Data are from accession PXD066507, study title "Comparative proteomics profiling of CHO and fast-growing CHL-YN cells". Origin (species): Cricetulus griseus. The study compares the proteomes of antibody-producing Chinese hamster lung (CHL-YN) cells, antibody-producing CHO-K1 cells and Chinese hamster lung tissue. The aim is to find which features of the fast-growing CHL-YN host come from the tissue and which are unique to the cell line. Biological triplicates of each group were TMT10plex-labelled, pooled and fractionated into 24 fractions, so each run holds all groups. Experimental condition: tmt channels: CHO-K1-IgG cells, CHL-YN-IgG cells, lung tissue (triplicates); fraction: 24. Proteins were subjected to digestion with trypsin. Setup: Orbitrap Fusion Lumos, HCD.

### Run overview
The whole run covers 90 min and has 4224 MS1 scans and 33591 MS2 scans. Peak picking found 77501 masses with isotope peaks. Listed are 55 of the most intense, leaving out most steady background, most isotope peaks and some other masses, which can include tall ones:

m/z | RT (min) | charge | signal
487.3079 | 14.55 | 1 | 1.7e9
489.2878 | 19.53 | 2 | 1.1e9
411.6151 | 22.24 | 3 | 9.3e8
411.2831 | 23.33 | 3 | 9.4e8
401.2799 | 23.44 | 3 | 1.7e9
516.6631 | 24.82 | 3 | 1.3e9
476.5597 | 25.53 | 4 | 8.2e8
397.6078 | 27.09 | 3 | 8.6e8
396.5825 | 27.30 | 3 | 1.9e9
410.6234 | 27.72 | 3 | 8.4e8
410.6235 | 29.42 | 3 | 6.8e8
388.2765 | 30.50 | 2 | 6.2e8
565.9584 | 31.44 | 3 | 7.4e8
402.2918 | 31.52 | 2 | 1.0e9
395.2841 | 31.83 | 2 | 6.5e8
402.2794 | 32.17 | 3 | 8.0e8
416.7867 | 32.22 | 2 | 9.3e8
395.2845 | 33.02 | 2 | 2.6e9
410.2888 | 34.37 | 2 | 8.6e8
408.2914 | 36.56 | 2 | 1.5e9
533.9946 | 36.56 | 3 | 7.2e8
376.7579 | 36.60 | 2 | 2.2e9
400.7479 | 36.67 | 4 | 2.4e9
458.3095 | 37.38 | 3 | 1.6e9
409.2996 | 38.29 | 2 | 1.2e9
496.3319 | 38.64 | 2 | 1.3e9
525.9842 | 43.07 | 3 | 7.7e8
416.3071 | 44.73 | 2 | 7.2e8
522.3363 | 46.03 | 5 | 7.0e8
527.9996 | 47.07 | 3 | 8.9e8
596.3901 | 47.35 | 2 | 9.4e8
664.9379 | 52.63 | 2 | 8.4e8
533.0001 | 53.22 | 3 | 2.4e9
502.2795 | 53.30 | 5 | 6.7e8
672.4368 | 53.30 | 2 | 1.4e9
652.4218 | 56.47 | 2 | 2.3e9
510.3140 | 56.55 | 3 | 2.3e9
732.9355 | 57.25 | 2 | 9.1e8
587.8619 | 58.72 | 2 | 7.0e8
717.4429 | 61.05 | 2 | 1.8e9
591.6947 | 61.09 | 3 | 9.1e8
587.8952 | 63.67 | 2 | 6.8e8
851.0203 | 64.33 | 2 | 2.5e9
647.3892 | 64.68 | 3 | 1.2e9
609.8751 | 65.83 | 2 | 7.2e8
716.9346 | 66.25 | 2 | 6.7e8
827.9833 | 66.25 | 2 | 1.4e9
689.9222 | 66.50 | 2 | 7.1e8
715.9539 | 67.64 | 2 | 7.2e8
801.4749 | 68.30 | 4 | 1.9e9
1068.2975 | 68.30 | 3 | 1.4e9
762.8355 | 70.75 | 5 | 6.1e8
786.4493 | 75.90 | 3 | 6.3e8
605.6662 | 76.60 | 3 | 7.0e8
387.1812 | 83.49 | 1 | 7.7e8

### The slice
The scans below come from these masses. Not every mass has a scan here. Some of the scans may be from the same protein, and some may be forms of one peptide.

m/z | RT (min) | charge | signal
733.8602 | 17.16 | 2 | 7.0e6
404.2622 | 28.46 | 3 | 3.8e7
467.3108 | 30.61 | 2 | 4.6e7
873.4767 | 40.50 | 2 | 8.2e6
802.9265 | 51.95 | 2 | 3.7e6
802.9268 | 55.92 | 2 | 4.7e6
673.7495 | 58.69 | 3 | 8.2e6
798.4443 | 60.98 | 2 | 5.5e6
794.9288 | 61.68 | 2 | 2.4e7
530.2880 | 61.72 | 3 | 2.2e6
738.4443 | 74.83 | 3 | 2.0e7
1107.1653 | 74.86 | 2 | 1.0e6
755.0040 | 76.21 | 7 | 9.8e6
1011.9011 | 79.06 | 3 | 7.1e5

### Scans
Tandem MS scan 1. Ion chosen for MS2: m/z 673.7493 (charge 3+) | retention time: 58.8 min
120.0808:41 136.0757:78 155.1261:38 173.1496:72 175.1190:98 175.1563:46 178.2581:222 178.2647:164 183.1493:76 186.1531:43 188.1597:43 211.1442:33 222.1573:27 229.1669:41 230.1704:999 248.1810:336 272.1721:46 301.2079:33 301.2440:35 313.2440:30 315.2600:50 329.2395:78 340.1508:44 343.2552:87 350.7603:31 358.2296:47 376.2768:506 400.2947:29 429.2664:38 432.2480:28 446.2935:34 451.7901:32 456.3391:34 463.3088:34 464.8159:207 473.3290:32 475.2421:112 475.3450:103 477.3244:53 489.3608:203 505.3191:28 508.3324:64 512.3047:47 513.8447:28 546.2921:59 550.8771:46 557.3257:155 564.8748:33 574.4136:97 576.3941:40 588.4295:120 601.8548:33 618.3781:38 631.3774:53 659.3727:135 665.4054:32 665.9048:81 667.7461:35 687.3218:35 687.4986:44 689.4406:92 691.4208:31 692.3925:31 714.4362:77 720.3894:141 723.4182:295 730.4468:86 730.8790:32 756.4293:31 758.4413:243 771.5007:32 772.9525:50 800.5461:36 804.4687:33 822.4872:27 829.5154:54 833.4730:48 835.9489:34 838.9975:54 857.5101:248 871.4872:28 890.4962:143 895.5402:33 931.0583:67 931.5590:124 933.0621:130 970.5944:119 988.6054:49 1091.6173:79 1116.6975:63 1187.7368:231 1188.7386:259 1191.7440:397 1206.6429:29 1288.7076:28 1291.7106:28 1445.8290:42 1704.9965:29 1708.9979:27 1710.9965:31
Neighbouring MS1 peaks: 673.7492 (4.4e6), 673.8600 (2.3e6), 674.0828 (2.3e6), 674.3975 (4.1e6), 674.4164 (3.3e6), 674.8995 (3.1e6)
ID: [TMT6plex]-ILK[TMT6plex]DSLSDDVVK[TMT6plex]
Reliability: 99%
Peak assignments:
- cleaved tag, 230.17
- a1, 315.26
- b1, 343.26
- y1, 376.28
- b2, 456.34
- b4^2, 464.82
- y2, 475.35
- b5^2, 508.33
- b6^2, 564.87
- y3, 574.41
- b8^2, 665.90
- parent-H2O^3, 667.75
- y4, 689.44
- b9^2, 723.42
- b10^2, 772.95
- y5, 804.47
- b11^2, 822.49
- y11^2, 839.00
- y8, 1091.62
- y9, 1206.64
- b9, 1445.83

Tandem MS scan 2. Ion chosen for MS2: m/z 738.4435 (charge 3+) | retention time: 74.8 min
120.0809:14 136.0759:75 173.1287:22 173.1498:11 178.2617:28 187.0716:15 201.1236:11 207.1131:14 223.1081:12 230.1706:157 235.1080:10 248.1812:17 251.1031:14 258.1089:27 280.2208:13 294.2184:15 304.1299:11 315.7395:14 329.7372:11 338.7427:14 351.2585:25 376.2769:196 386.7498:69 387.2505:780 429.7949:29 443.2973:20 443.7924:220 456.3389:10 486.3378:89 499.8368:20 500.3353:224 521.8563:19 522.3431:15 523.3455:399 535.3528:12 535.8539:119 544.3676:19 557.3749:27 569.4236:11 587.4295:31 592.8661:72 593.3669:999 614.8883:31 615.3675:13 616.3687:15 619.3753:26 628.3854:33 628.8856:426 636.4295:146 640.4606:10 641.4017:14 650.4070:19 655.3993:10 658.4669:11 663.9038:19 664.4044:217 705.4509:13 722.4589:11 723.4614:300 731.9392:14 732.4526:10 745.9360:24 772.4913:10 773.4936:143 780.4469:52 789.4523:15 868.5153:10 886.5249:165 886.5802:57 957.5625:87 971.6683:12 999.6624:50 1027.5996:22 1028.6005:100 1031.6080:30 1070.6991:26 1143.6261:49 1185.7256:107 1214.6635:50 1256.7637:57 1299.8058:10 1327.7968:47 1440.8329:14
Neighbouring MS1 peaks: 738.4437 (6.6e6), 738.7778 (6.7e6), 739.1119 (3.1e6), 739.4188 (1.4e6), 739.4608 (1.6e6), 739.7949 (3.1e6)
ID: [TMT6plex]-K[TMT6plex]ADIIADAAYSIFK[TMT6plex]
Reliability: 99%
Peak assignments:
- imm(F), 120.08
- imm(Y), 136.08
- int. SI-CO, 173.13
- int. AD, 187.07
- int. SI, 201.12
- int. AY-CO, 207.11
- int. YS-CO, 223.11
- cleaved tag, 230.17
- int. AY, 235.11
- int. YS, 251.10
- int. ADA, 258.11
- b1^2, 294.22
- b2^2, 329.74
- y1, 376.28
- b3^2, 387.25
- b4^2, 443.79
- b5^2, 500.34
- y2, 523.35
- b6^2, 535.85
- b1, 587.43
- b7^2, 593.37
- b8^2, 628.89
- y3, 636.43
- b2-H2O, 640.46
- b9-H2O^2, 655.40
- b2, 658.47
- b9^2, 664.40
- y4-H2O, 705.45
- y4, 723.46
- b10^2, 745.94
- b3, 773.49
- b11-H2O^2, 780.45
- b11^2, 789.45
- y5-H2O, 868.52
- y5, 886.52
- b4, 886.58
- y6, 957.56
- a5, 971.67
- b5, 999.66
- y7, 1028.60
- b6, 1070.70
- y8, 1143.63
- b7, 1185.73
- y9, 1214.66
- b8, 1256.76
- a9, 1299.81
- b9, 1327.80
- y11, 1440.83

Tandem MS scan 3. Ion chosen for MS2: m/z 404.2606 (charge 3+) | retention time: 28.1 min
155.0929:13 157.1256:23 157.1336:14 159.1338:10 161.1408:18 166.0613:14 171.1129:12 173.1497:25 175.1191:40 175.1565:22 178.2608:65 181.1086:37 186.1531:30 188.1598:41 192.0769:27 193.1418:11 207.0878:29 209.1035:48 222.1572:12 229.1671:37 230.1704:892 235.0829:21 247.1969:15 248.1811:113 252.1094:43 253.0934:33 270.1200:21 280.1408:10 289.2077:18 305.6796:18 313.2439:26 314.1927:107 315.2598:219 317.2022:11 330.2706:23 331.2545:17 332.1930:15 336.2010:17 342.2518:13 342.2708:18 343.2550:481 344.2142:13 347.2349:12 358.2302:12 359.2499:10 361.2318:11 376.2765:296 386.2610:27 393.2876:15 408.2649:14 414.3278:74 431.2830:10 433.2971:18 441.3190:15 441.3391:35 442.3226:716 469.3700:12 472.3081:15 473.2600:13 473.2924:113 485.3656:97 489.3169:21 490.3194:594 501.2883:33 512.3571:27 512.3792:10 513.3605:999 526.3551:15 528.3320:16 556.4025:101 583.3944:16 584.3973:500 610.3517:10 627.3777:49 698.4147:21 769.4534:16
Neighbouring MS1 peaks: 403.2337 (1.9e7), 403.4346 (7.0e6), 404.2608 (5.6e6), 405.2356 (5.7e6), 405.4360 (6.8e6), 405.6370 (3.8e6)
ID: [TMT6plex]-IVAAHNK[TMT6plex]
Reliability: 99%
Peak assignments:
- int. VA, 171.11
- int. AH-CO, 181.11
- int. AH, 209.10
- cleaved tag, 230.17
- int. HN, 252.11
- int. AAH, 280.14
- y3-NH3^2, 305.68
- y3^2, 314.19
- a1, 315.26
- b1, 343.26
- y1-NH3, 359.25
- b5^2, 361.23
- y1, 376.28
- a2, 414.33
- b2, 442.32
- y2-H2O, 472.31
- y2-NH3, 473.29
- a3, 485.37
- y2, 490.32
- b3, 513.36
- a4, 556.40
- b4, 584.40
- y3-NH3, 610.35
- y3, 627.38
- y4, 698.41
- y5, 769.45

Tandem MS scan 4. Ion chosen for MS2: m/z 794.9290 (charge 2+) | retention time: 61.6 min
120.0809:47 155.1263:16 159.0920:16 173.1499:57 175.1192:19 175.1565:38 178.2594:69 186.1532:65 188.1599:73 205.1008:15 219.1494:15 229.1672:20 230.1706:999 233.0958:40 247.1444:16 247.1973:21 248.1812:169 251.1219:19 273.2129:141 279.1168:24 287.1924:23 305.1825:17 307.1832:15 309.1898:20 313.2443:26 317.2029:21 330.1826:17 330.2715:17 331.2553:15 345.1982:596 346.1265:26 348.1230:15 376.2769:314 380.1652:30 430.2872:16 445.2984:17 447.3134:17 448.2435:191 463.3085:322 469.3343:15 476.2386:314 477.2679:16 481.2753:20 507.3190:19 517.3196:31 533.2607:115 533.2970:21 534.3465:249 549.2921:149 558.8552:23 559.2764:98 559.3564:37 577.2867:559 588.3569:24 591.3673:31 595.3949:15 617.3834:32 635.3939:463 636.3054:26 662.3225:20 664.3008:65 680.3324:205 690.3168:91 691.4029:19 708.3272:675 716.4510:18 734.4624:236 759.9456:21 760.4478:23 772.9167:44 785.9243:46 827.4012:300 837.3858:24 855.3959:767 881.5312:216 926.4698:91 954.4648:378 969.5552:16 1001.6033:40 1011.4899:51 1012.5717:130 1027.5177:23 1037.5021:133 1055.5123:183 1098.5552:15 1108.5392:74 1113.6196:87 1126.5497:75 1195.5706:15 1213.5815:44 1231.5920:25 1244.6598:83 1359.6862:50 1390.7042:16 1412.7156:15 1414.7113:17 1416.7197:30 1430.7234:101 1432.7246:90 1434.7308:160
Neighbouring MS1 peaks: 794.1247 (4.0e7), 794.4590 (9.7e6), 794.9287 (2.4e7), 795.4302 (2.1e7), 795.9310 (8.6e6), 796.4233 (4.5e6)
ID: [TMT6plex]-DMTMFVTASK[TMT6plex]
Reliability: 99%
Peak assignments:
- imm(F), 120.08
- int. MT-CO, 205.10
- int. FV-CO, 219.15
- cleaved tag, 230.17
- int. MT, 233.10
- int. FV, 247.14
- int. MF-CO, 251.12
- int. MF, 279.12
- a1, 317.20
- b1, 345.20
- y1, 376.28
- int. TMF, 380.17
- y2-H2O, 445.30
- a2, 448.24
- y2, 463.31
- b2, 476.24
- y3-NH3, 517.32
- y3, 534.35
- a3, 549.29
- b3-H2O, 559.28
- b3, 577.29
- y4-H2O, 617.38
- y4, 635.39
- a4, 680.33
- b4-H2O, 690.32
- b4, 708.33
- y5-H2O, 716.45
- y5, 734.46
- parent-H2O^2, 785.92
- a5, 827.40
- b5-H2O, 837.39
- b5, 855.40
- y6, 881.53
- a6, 926.47
- b6, 954.46
- y7, 1012.57
- a7, 1027.52
- b7-H2O, 1037.50
- b7, 1055.51
- a8, 1098.56
- b8-H2O, 1108.54
- y8, 1113.62
- b8, 1126.55
- b9-H2O, 1195.57
- b9, 1213.58
- y9, 1244.66

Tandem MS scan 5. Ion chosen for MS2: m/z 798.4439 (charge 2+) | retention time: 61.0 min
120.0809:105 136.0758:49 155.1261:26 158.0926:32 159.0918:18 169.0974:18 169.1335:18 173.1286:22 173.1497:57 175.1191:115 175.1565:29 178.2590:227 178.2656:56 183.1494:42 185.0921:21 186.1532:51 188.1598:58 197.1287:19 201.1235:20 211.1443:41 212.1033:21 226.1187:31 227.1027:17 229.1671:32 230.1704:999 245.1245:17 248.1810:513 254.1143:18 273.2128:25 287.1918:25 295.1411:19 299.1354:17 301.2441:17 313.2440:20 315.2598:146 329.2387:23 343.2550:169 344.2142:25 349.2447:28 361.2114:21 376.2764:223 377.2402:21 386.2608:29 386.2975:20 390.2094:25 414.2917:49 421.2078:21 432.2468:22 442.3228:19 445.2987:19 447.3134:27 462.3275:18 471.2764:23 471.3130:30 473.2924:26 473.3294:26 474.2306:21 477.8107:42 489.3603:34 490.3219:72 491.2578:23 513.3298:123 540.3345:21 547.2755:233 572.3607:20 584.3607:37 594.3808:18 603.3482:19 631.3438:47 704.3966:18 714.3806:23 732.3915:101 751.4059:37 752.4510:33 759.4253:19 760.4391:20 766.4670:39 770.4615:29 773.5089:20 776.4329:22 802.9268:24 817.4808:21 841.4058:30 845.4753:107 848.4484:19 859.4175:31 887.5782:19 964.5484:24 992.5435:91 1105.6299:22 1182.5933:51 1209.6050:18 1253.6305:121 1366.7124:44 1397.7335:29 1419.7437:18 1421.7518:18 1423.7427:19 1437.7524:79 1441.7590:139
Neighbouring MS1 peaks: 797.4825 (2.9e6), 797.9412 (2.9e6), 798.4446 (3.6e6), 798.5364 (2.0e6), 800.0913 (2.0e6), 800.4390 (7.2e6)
ID: [TMT6plex]-LAGC[Carbamidomethyl]TIFITGASR
Reliability: 99%
Peak assignments:
- imm(F), 120.08
- y1-NH3, 158.09
- y1, 175.12
- cleaved tag, 230.17
- y2-NH3, 245.12
- a1, 315.26
- b1, 343.26
- a2, 386.30
- y4, 390.21
- b2, 414.29
- b3, 471.31
- y5-NH3, 474.23
- y5, 491.26
- a4, 603.35
- b4, 631.34
- a5, 704.40
- b5-H2O, 714.38
- b5, 732.39
- y7, 751.41
- a6, 817.48
- b6, 845.48
- a7, 964.55
- b7, 992.54
- b8, 1105.63
- y11, 1182.59
- y12, 1253.63

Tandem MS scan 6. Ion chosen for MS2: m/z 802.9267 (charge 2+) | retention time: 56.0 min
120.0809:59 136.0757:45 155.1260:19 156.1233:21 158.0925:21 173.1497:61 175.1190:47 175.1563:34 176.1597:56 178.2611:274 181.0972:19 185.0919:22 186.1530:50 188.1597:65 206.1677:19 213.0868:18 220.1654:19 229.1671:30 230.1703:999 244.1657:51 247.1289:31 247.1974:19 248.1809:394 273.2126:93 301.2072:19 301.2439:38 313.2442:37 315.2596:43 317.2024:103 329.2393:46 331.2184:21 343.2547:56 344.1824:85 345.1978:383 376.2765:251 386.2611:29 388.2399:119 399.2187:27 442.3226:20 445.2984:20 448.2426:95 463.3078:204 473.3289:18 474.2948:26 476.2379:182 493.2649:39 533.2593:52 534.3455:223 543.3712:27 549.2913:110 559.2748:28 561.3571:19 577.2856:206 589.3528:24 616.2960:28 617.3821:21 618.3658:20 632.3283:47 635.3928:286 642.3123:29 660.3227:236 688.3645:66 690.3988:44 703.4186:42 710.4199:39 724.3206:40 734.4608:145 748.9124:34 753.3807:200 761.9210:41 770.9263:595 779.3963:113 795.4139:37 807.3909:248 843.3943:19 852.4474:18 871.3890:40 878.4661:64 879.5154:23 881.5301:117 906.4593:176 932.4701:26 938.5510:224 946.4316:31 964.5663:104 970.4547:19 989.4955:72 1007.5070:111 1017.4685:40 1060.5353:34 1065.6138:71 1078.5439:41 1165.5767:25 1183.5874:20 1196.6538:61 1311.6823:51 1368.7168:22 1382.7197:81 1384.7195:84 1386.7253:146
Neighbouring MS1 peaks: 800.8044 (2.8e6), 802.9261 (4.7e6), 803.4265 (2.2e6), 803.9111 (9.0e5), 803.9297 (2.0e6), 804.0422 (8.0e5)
Relative to scan 4, the neutral mass is about 16.00 Da heavier. Shared peaks include that scan's b2, b3, y1, y2, y3, y4, y5 and y6. Moved by the same mass: that scan's b4 to 724.32, b5 to 871.39, b6 to 970.45.
ID: [TMT6plex]-DMTM[Oxidation]FVTASK[TMT6plex]
Reliability: 99%
Peak assignments:
- imm(F), 120.08
- cleaved tag, 230.17
- a1, 317.20
- b1, 345.20
- y1, 376.28
- y2-H2O, 445.30
- a2, 448.24
- y2, 463.31
- b2, 476.24
- y3, 534.35
- a3, 549.29
- b3-H2O, 559.27
- b3, 577.29
- y4-H2O, 617.38
- y4-NH3, 618.37
- y4, 635.39
- b4-CH4SO, 660.32
- b4, 724.32
- y5, 734.46
- parent-CH4SO^2, 770.93
- b5-CH4SO, 807.39
- a5, 843.39
- b5, 871.39
- y6, 881.53
- b6-CH4SO, 906.46
- y7-CH4SO, 964.57
- b6, 970.45
- b7-CH4SO, 1007.51
- y8-CH4SO, 1065.61
- b8-CH4SO, 1078.54
- b9-CH4SO, 1165.58
- y9-CH4SO, 1196.65

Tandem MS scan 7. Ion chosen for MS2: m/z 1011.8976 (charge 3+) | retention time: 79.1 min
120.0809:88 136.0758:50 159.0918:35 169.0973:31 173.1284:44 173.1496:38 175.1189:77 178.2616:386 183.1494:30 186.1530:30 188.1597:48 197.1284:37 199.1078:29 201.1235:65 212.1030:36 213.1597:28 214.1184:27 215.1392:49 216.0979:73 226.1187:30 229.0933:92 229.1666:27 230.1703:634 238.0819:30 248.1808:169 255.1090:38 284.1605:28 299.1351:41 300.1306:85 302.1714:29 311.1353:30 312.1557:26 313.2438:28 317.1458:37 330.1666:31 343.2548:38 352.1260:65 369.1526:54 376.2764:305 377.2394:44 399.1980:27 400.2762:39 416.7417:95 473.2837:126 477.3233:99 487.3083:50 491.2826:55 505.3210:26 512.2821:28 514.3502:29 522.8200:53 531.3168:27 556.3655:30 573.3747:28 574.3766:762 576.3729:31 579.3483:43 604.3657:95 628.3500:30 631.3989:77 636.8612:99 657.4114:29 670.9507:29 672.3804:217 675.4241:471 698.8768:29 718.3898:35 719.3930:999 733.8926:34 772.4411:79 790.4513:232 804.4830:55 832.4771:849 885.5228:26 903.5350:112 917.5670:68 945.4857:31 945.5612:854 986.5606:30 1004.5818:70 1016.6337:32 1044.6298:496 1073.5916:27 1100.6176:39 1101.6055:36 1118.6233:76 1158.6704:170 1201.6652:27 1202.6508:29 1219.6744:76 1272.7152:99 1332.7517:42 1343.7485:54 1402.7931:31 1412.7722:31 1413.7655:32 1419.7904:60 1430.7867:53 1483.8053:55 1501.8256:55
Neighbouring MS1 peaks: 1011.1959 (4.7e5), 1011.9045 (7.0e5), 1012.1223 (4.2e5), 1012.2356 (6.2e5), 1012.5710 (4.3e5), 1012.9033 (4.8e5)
ID: [TMT6plex]-FGGIDILVNNASAISLTNTLDTPTK[TMT6plex]
Reliability: 99%
Peak assignments:
- imm(F), 120.08
- int. IS-CO, 173.13
- int. LT-H2O, 197.13
- int. TP, 199.11
- int. IS, 201.12
- int. LV, 213.16
- int. VN, 214.12
- int. LT, 215.14
- int. TN, 216.10
- int. NN, 229.09
- cleaved tag, 230.17
- int. SLT-H2O, 284.16
- int. TNT-H2O, 299.14
- int. NNA, 300.13
- int. SLT, 302.17
- int. TLD-H2O, 312.16
- int. TNT, 317.15
- int. TLD, 330.17
- y1, 376.28
- b1, 377.24
- int. VNNA, 399.20
- y2, 477.32
- b3, 491.28
- y3-H2O, 556.37
- y3, 574.38
- a4, 576.37
- b4, 604.37
- y4-H2O, 657.41
- y4, 675.42
- b5, 719.39
- y5-H2O, 772.44
- y5, 790.45
- a6, 804.48
- b6, 832.48
- y6-H2O, 885.52
- y6, 903.54
- a7, 917.57
- b7, 945.56
- y7, 1004.58
- a8, 1016.63
- b8, 1044.63
- y8-H2O, 1100.62
- y19^2, 1101.61
- y8, 1118.62
- b9, 1158.67
- y9-H2O, 1201.67
- y9-NH3, 1202.65
- y9, 1219.67
- b10, 1272.72
- y10, 1332.75
- b11, 1343.75
- a12, 1402.79
- b12-H2O, 1412.77
- b12-NH3, 1413.77
- y11, 1419.79
- b12, 1430.79
- b13-H2O, 1483.81
- b13, 1501.83

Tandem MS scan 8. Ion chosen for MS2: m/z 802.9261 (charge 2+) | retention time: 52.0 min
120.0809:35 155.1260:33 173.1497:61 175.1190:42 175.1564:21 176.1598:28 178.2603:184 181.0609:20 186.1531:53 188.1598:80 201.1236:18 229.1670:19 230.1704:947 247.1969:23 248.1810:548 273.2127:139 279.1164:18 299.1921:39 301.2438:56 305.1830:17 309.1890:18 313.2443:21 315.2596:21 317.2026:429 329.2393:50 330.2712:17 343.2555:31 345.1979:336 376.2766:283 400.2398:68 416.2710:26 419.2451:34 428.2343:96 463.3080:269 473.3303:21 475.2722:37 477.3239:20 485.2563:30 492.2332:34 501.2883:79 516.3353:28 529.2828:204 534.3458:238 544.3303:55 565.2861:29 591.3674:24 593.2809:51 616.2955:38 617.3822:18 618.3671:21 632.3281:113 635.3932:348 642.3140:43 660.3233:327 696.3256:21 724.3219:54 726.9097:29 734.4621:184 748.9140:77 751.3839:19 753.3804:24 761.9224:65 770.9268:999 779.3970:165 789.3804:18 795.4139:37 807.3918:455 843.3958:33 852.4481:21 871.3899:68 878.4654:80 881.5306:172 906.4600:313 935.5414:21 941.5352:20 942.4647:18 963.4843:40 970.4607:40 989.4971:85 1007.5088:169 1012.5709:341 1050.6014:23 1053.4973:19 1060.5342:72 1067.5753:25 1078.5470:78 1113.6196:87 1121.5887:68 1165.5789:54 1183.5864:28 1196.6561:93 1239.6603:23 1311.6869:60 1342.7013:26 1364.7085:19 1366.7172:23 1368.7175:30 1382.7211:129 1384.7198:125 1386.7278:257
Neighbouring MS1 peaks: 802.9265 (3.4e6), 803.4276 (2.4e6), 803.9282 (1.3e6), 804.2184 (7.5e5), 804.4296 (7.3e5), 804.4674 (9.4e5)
The same precursor as scan 6, but 4 min earlier. A modification may sit on another residue here, which would move the fragments between the two sites. Shared peaks include that scan's b5, b6, y1, y2, y3, y4, y5 and y6.
ID: [TMT6plex]-DM[Oxidation]TMFVTASK[TMT6plex]
Reliability: 99%
Peak assignments:
- imm(F), 120.08
- cleaved tag, 230.17
- a1, 317.20
- b1, 345.20
- y1, 376.28
- b2-CH4SO, 428.23
- y2, 463.31
- b2, 492.23
- y3-H2O, 516.34
- b3-CH4SO, 529.28
- y3, 534.35
- a3, 565.29
- b3, 593.28
- y4-H2O, 617.38
- y4-NH3, 618.37
- y4, 635.39
- b4-CH4SO, 660.32
- a4, 696.33
- b4, 724.32
- y5, 734.46
- parent-CH4SO^2, 770.93
- b5-CH4SO, 807.39
- a5, 843.40
- b5, 871.39
- y6, 881.53
- b6-CH4SO, 906.46
- a6, 942.46
- b6, 970.46
- b7-CH4SO, 1007.51
- y7, 1012.57
- b7-H2O, 1053.50
- b8-CH4SO, 1078.55
- y8, 1113.62
- b9-CH4SO, 1165.58
- y9-CH4SO, 1196.66

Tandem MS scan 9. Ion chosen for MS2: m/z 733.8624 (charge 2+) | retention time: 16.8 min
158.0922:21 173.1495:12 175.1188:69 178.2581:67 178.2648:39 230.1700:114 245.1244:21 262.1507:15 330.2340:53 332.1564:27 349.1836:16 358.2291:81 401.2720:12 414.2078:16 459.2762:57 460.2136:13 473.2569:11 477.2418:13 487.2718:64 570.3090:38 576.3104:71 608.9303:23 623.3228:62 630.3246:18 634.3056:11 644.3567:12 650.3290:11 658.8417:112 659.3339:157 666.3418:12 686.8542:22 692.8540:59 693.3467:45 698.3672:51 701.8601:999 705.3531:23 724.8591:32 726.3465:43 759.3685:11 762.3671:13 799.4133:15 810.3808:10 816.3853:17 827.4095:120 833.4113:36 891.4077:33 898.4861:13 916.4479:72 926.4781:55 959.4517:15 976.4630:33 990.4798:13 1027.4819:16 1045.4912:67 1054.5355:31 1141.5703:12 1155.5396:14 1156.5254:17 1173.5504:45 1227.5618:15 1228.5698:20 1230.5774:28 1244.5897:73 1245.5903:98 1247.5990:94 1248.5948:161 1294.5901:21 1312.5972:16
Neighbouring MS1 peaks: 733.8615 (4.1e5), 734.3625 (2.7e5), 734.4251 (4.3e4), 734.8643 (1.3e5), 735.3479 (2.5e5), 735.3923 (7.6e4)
ID: [TMT6plex]-QEM[Oxidation]QEVQSSR
Reliability: 99%
Peak assignments:
- y1-NH3, 158.09
- y1, 175.12
- cleaved tag, 230.17
- y2-NH3, 245.12
- y2, 262.15
- a1, 330.23
- y3-NH3, 332.16
- y3, 349.18
- b1, 358.23
- a2, 459.28
- y4-NH3, 460.21
- y4, 477.24
- b2, 487.27
- b3-CH4SO, 570.31
- y5, 576.31
- b3, 634.31
- b4-CH4SO, 698.37
- parent-CH4SO^2, 701.86
- y6, 705.35
- parent-H2O^2, 724.86
- b4, 762.37
- y7-NH3, 816.39
- b5-CH4SO, 827.41
- y7, 833.41
- b5, 891.41
- y8-CH4SO, 916.45
- b6-CH4SO, 926.48
- b6, 990.48
- y9-CH4SO, 1045.49
- b7-CH4SO, 1054.54
- b8-CH4SO, 1141.57

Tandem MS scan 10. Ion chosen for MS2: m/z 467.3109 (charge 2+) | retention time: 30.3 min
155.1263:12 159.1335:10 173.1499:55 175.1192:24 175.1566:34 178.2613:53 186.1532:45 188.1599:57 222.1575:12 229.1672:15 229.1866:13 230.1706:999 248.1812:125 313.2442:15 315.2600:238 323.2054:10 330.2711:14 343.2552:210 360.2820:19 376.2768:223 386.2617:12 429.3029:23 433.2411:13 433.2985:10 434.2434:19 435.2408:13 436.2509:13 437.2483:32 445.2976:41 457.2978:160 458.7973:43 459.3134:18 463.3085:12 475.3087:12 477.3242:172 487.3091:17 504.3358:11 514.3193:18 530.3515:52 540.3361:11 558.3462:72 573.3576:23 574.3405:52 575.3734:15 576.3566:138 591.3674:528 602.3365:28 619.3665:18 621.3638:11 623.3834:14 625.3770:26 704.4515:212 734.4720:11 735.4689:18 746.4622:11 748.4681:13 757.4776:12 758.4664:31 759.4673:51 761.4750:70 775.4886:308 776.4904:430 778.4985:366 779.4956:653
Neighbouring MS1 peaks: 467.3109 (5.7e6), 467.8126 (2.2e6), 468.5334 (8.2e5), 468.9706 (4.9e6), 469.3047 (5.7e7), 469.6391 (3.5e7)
ID: unknown

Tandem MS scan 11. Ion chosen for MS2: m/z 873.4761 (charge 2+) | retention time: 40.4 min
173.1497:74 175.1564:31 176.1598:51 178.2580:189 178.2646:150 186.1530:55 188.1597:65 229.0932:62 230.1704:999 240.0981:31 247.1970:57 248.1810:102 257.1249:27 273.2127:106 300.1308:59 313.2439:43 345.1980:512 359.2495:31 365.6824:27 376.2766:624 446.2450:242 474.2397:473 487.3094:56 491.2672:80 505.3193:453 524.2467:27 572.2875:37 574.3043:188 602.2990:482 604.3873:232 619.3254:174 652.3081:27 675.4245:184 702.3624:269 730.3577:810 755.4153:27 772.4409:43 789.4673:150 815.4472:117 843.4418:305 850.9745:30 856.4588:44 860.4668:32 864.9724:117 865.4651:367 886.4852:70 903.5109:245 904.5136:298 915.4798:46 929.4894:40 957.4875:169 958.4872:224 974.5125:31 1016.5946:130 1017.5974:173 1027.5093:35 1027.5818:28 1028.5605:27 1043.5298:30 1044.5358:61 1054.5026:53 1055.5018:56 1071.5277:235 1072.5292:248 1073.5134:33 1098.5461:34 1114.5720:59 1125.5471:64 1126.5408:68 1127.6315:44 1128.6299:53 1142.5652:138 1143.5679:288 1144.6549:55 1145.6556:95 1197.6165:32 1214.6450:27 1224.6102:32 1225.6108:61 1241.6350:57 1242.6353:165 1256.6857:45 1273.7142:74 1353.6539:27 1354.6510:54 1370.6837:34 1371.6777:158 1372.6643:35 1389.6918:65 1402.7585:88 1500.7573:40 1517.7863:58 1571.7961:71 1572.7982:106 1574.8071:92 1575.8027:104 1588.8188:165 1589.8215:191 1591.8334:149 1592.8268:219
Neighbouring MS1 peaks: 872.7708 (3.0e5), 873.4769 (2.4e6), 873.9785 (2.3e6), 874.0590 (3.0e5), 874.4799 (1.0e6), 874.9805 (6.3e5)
ID: [TMT6plex]-DEQQINNAVEK[TMT6plex]
Reliability: 99%
Peak assignments:
- int. NN, 229.09
- cleaved tag, 230.17
- int. QQ, 257.12
- int. NNA, 300.13
- b1, 345.20
- y1-NH3, 359.25
- y1, 376.28
- a2, 446.25
- b2, 474.24
- y2-H2O, 487.31
- y2, 505.32
- a3, 574.30
- b3, 602.30
- y3, 604.39
- y4, 675.42
- a4, 702.36
- b4, 730.36
- y5-NH3, 772.44
- y5, 789.47
- a5, 815.45
- b5, 843.44
- y6-NH3, 886.49
- y6, 903.51
- a6, 929.49
- b6, 957.49
- y7, 1016.59
- a7, 1043.53
- b7-NH3, 1054.50
- b7-NH3 iso1, 1055.50
- b7, 1071.53
- b7 iso1, 1072.53
- a8, 1114.57
- b8-NH3, 1125.55
- b8-NH3 iso1, 1126.54
- y8-NH3, 1127.63
- y8-NH3 iso1, 1128.63
- b8, 1142.57
- y8, 1144.65
- b9-NH3, 1224.61
- b9, 1241.64
- b10-NH3, 1353.65
- b10, 1370.68

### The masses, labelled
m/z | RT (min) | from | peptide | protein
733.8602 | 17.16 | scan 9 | [TMT6plex]-QEM[Oxidation]QEVQSSR | Hnrnpa2b1
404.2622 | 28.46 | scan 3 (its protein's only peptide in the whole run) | [TMT6plex]-IVAAHNK[TMT6plex] | Mrps16 (rests on one peptide)
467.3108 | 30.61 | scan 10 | unlabelled | -
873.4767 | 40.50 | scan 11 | [TMT6plex]-DEQQINNAVEK[TMT6plex] | Hydroxysteroid dehydrogenase-like protein 2 (G3HPK0)
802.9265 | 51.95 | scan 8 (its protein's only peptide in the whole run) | [TMT6plex]-DM[Oxidation]TMFVTASK[TMT6plex] | Eif3i (rests on one peptide)
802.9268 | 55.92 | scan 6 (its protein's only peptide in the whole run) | [TMT6plex]-DMTM[Oxidation]FVTASK[TMT6plex] | Eif3i (rests on one peptide)
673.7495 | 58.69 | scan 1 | [TMT6plex]-ILK[TMT6plex]DSLSDDVVK[TMT6plex] | Hydroxysteroid dehydrogenase-like protein 2 (G3HPK0)
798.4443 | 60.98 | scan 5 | [TMT6plex]-LAGC[Carbamidomethyl]TIFITGASR | Hydroxysteroid dehydrogenase-like protein 2 (G3HPK0)
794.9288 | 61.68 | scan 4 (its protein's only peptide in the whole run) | [TMT6plex]-DMTMFVTASK[TMT6plex] | Eif3i (rests on one peptide)
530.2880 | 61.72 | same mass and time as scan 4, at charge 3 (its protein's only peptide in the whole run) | [TMT6plex]-DMTMFVTASK[TMT6plex] | Eif3i (rests on one peptide)
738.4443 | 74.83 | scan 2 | [TMT6plex]-K[TMT6plex]ADIIADAAYSIFK[TMT6plex] | Hydroxysteroid dehydrogenase-like protein 2 (G3HPK0)
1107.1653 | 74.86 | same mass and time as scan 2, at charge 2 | [TMT6plex]-K[TMT6plex]ADIIADAAYSIFK[TMT6plex] | Hydroxysteroid dehydrogenase-like protein 2 (G3HPK0)
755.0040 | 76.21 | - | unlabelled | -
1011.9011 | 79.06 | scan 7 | [TMT6plex]-FGGIDILVNNASAISLTNTLDTPTK[TMT6plex] | Hydroxysteroid dehydrogenase-like protein 2 (G3HPK0)

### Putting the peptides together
- Scans 1, 2, 5, 7 and 11: 5 peptides of Hydroxysteroid dehydrogenase-like protein 2 (I79_012714, G3HPK0). These scans cover residues 8-20, 77-87, 92-116, 220-233 and 413-424 of its 515 residues.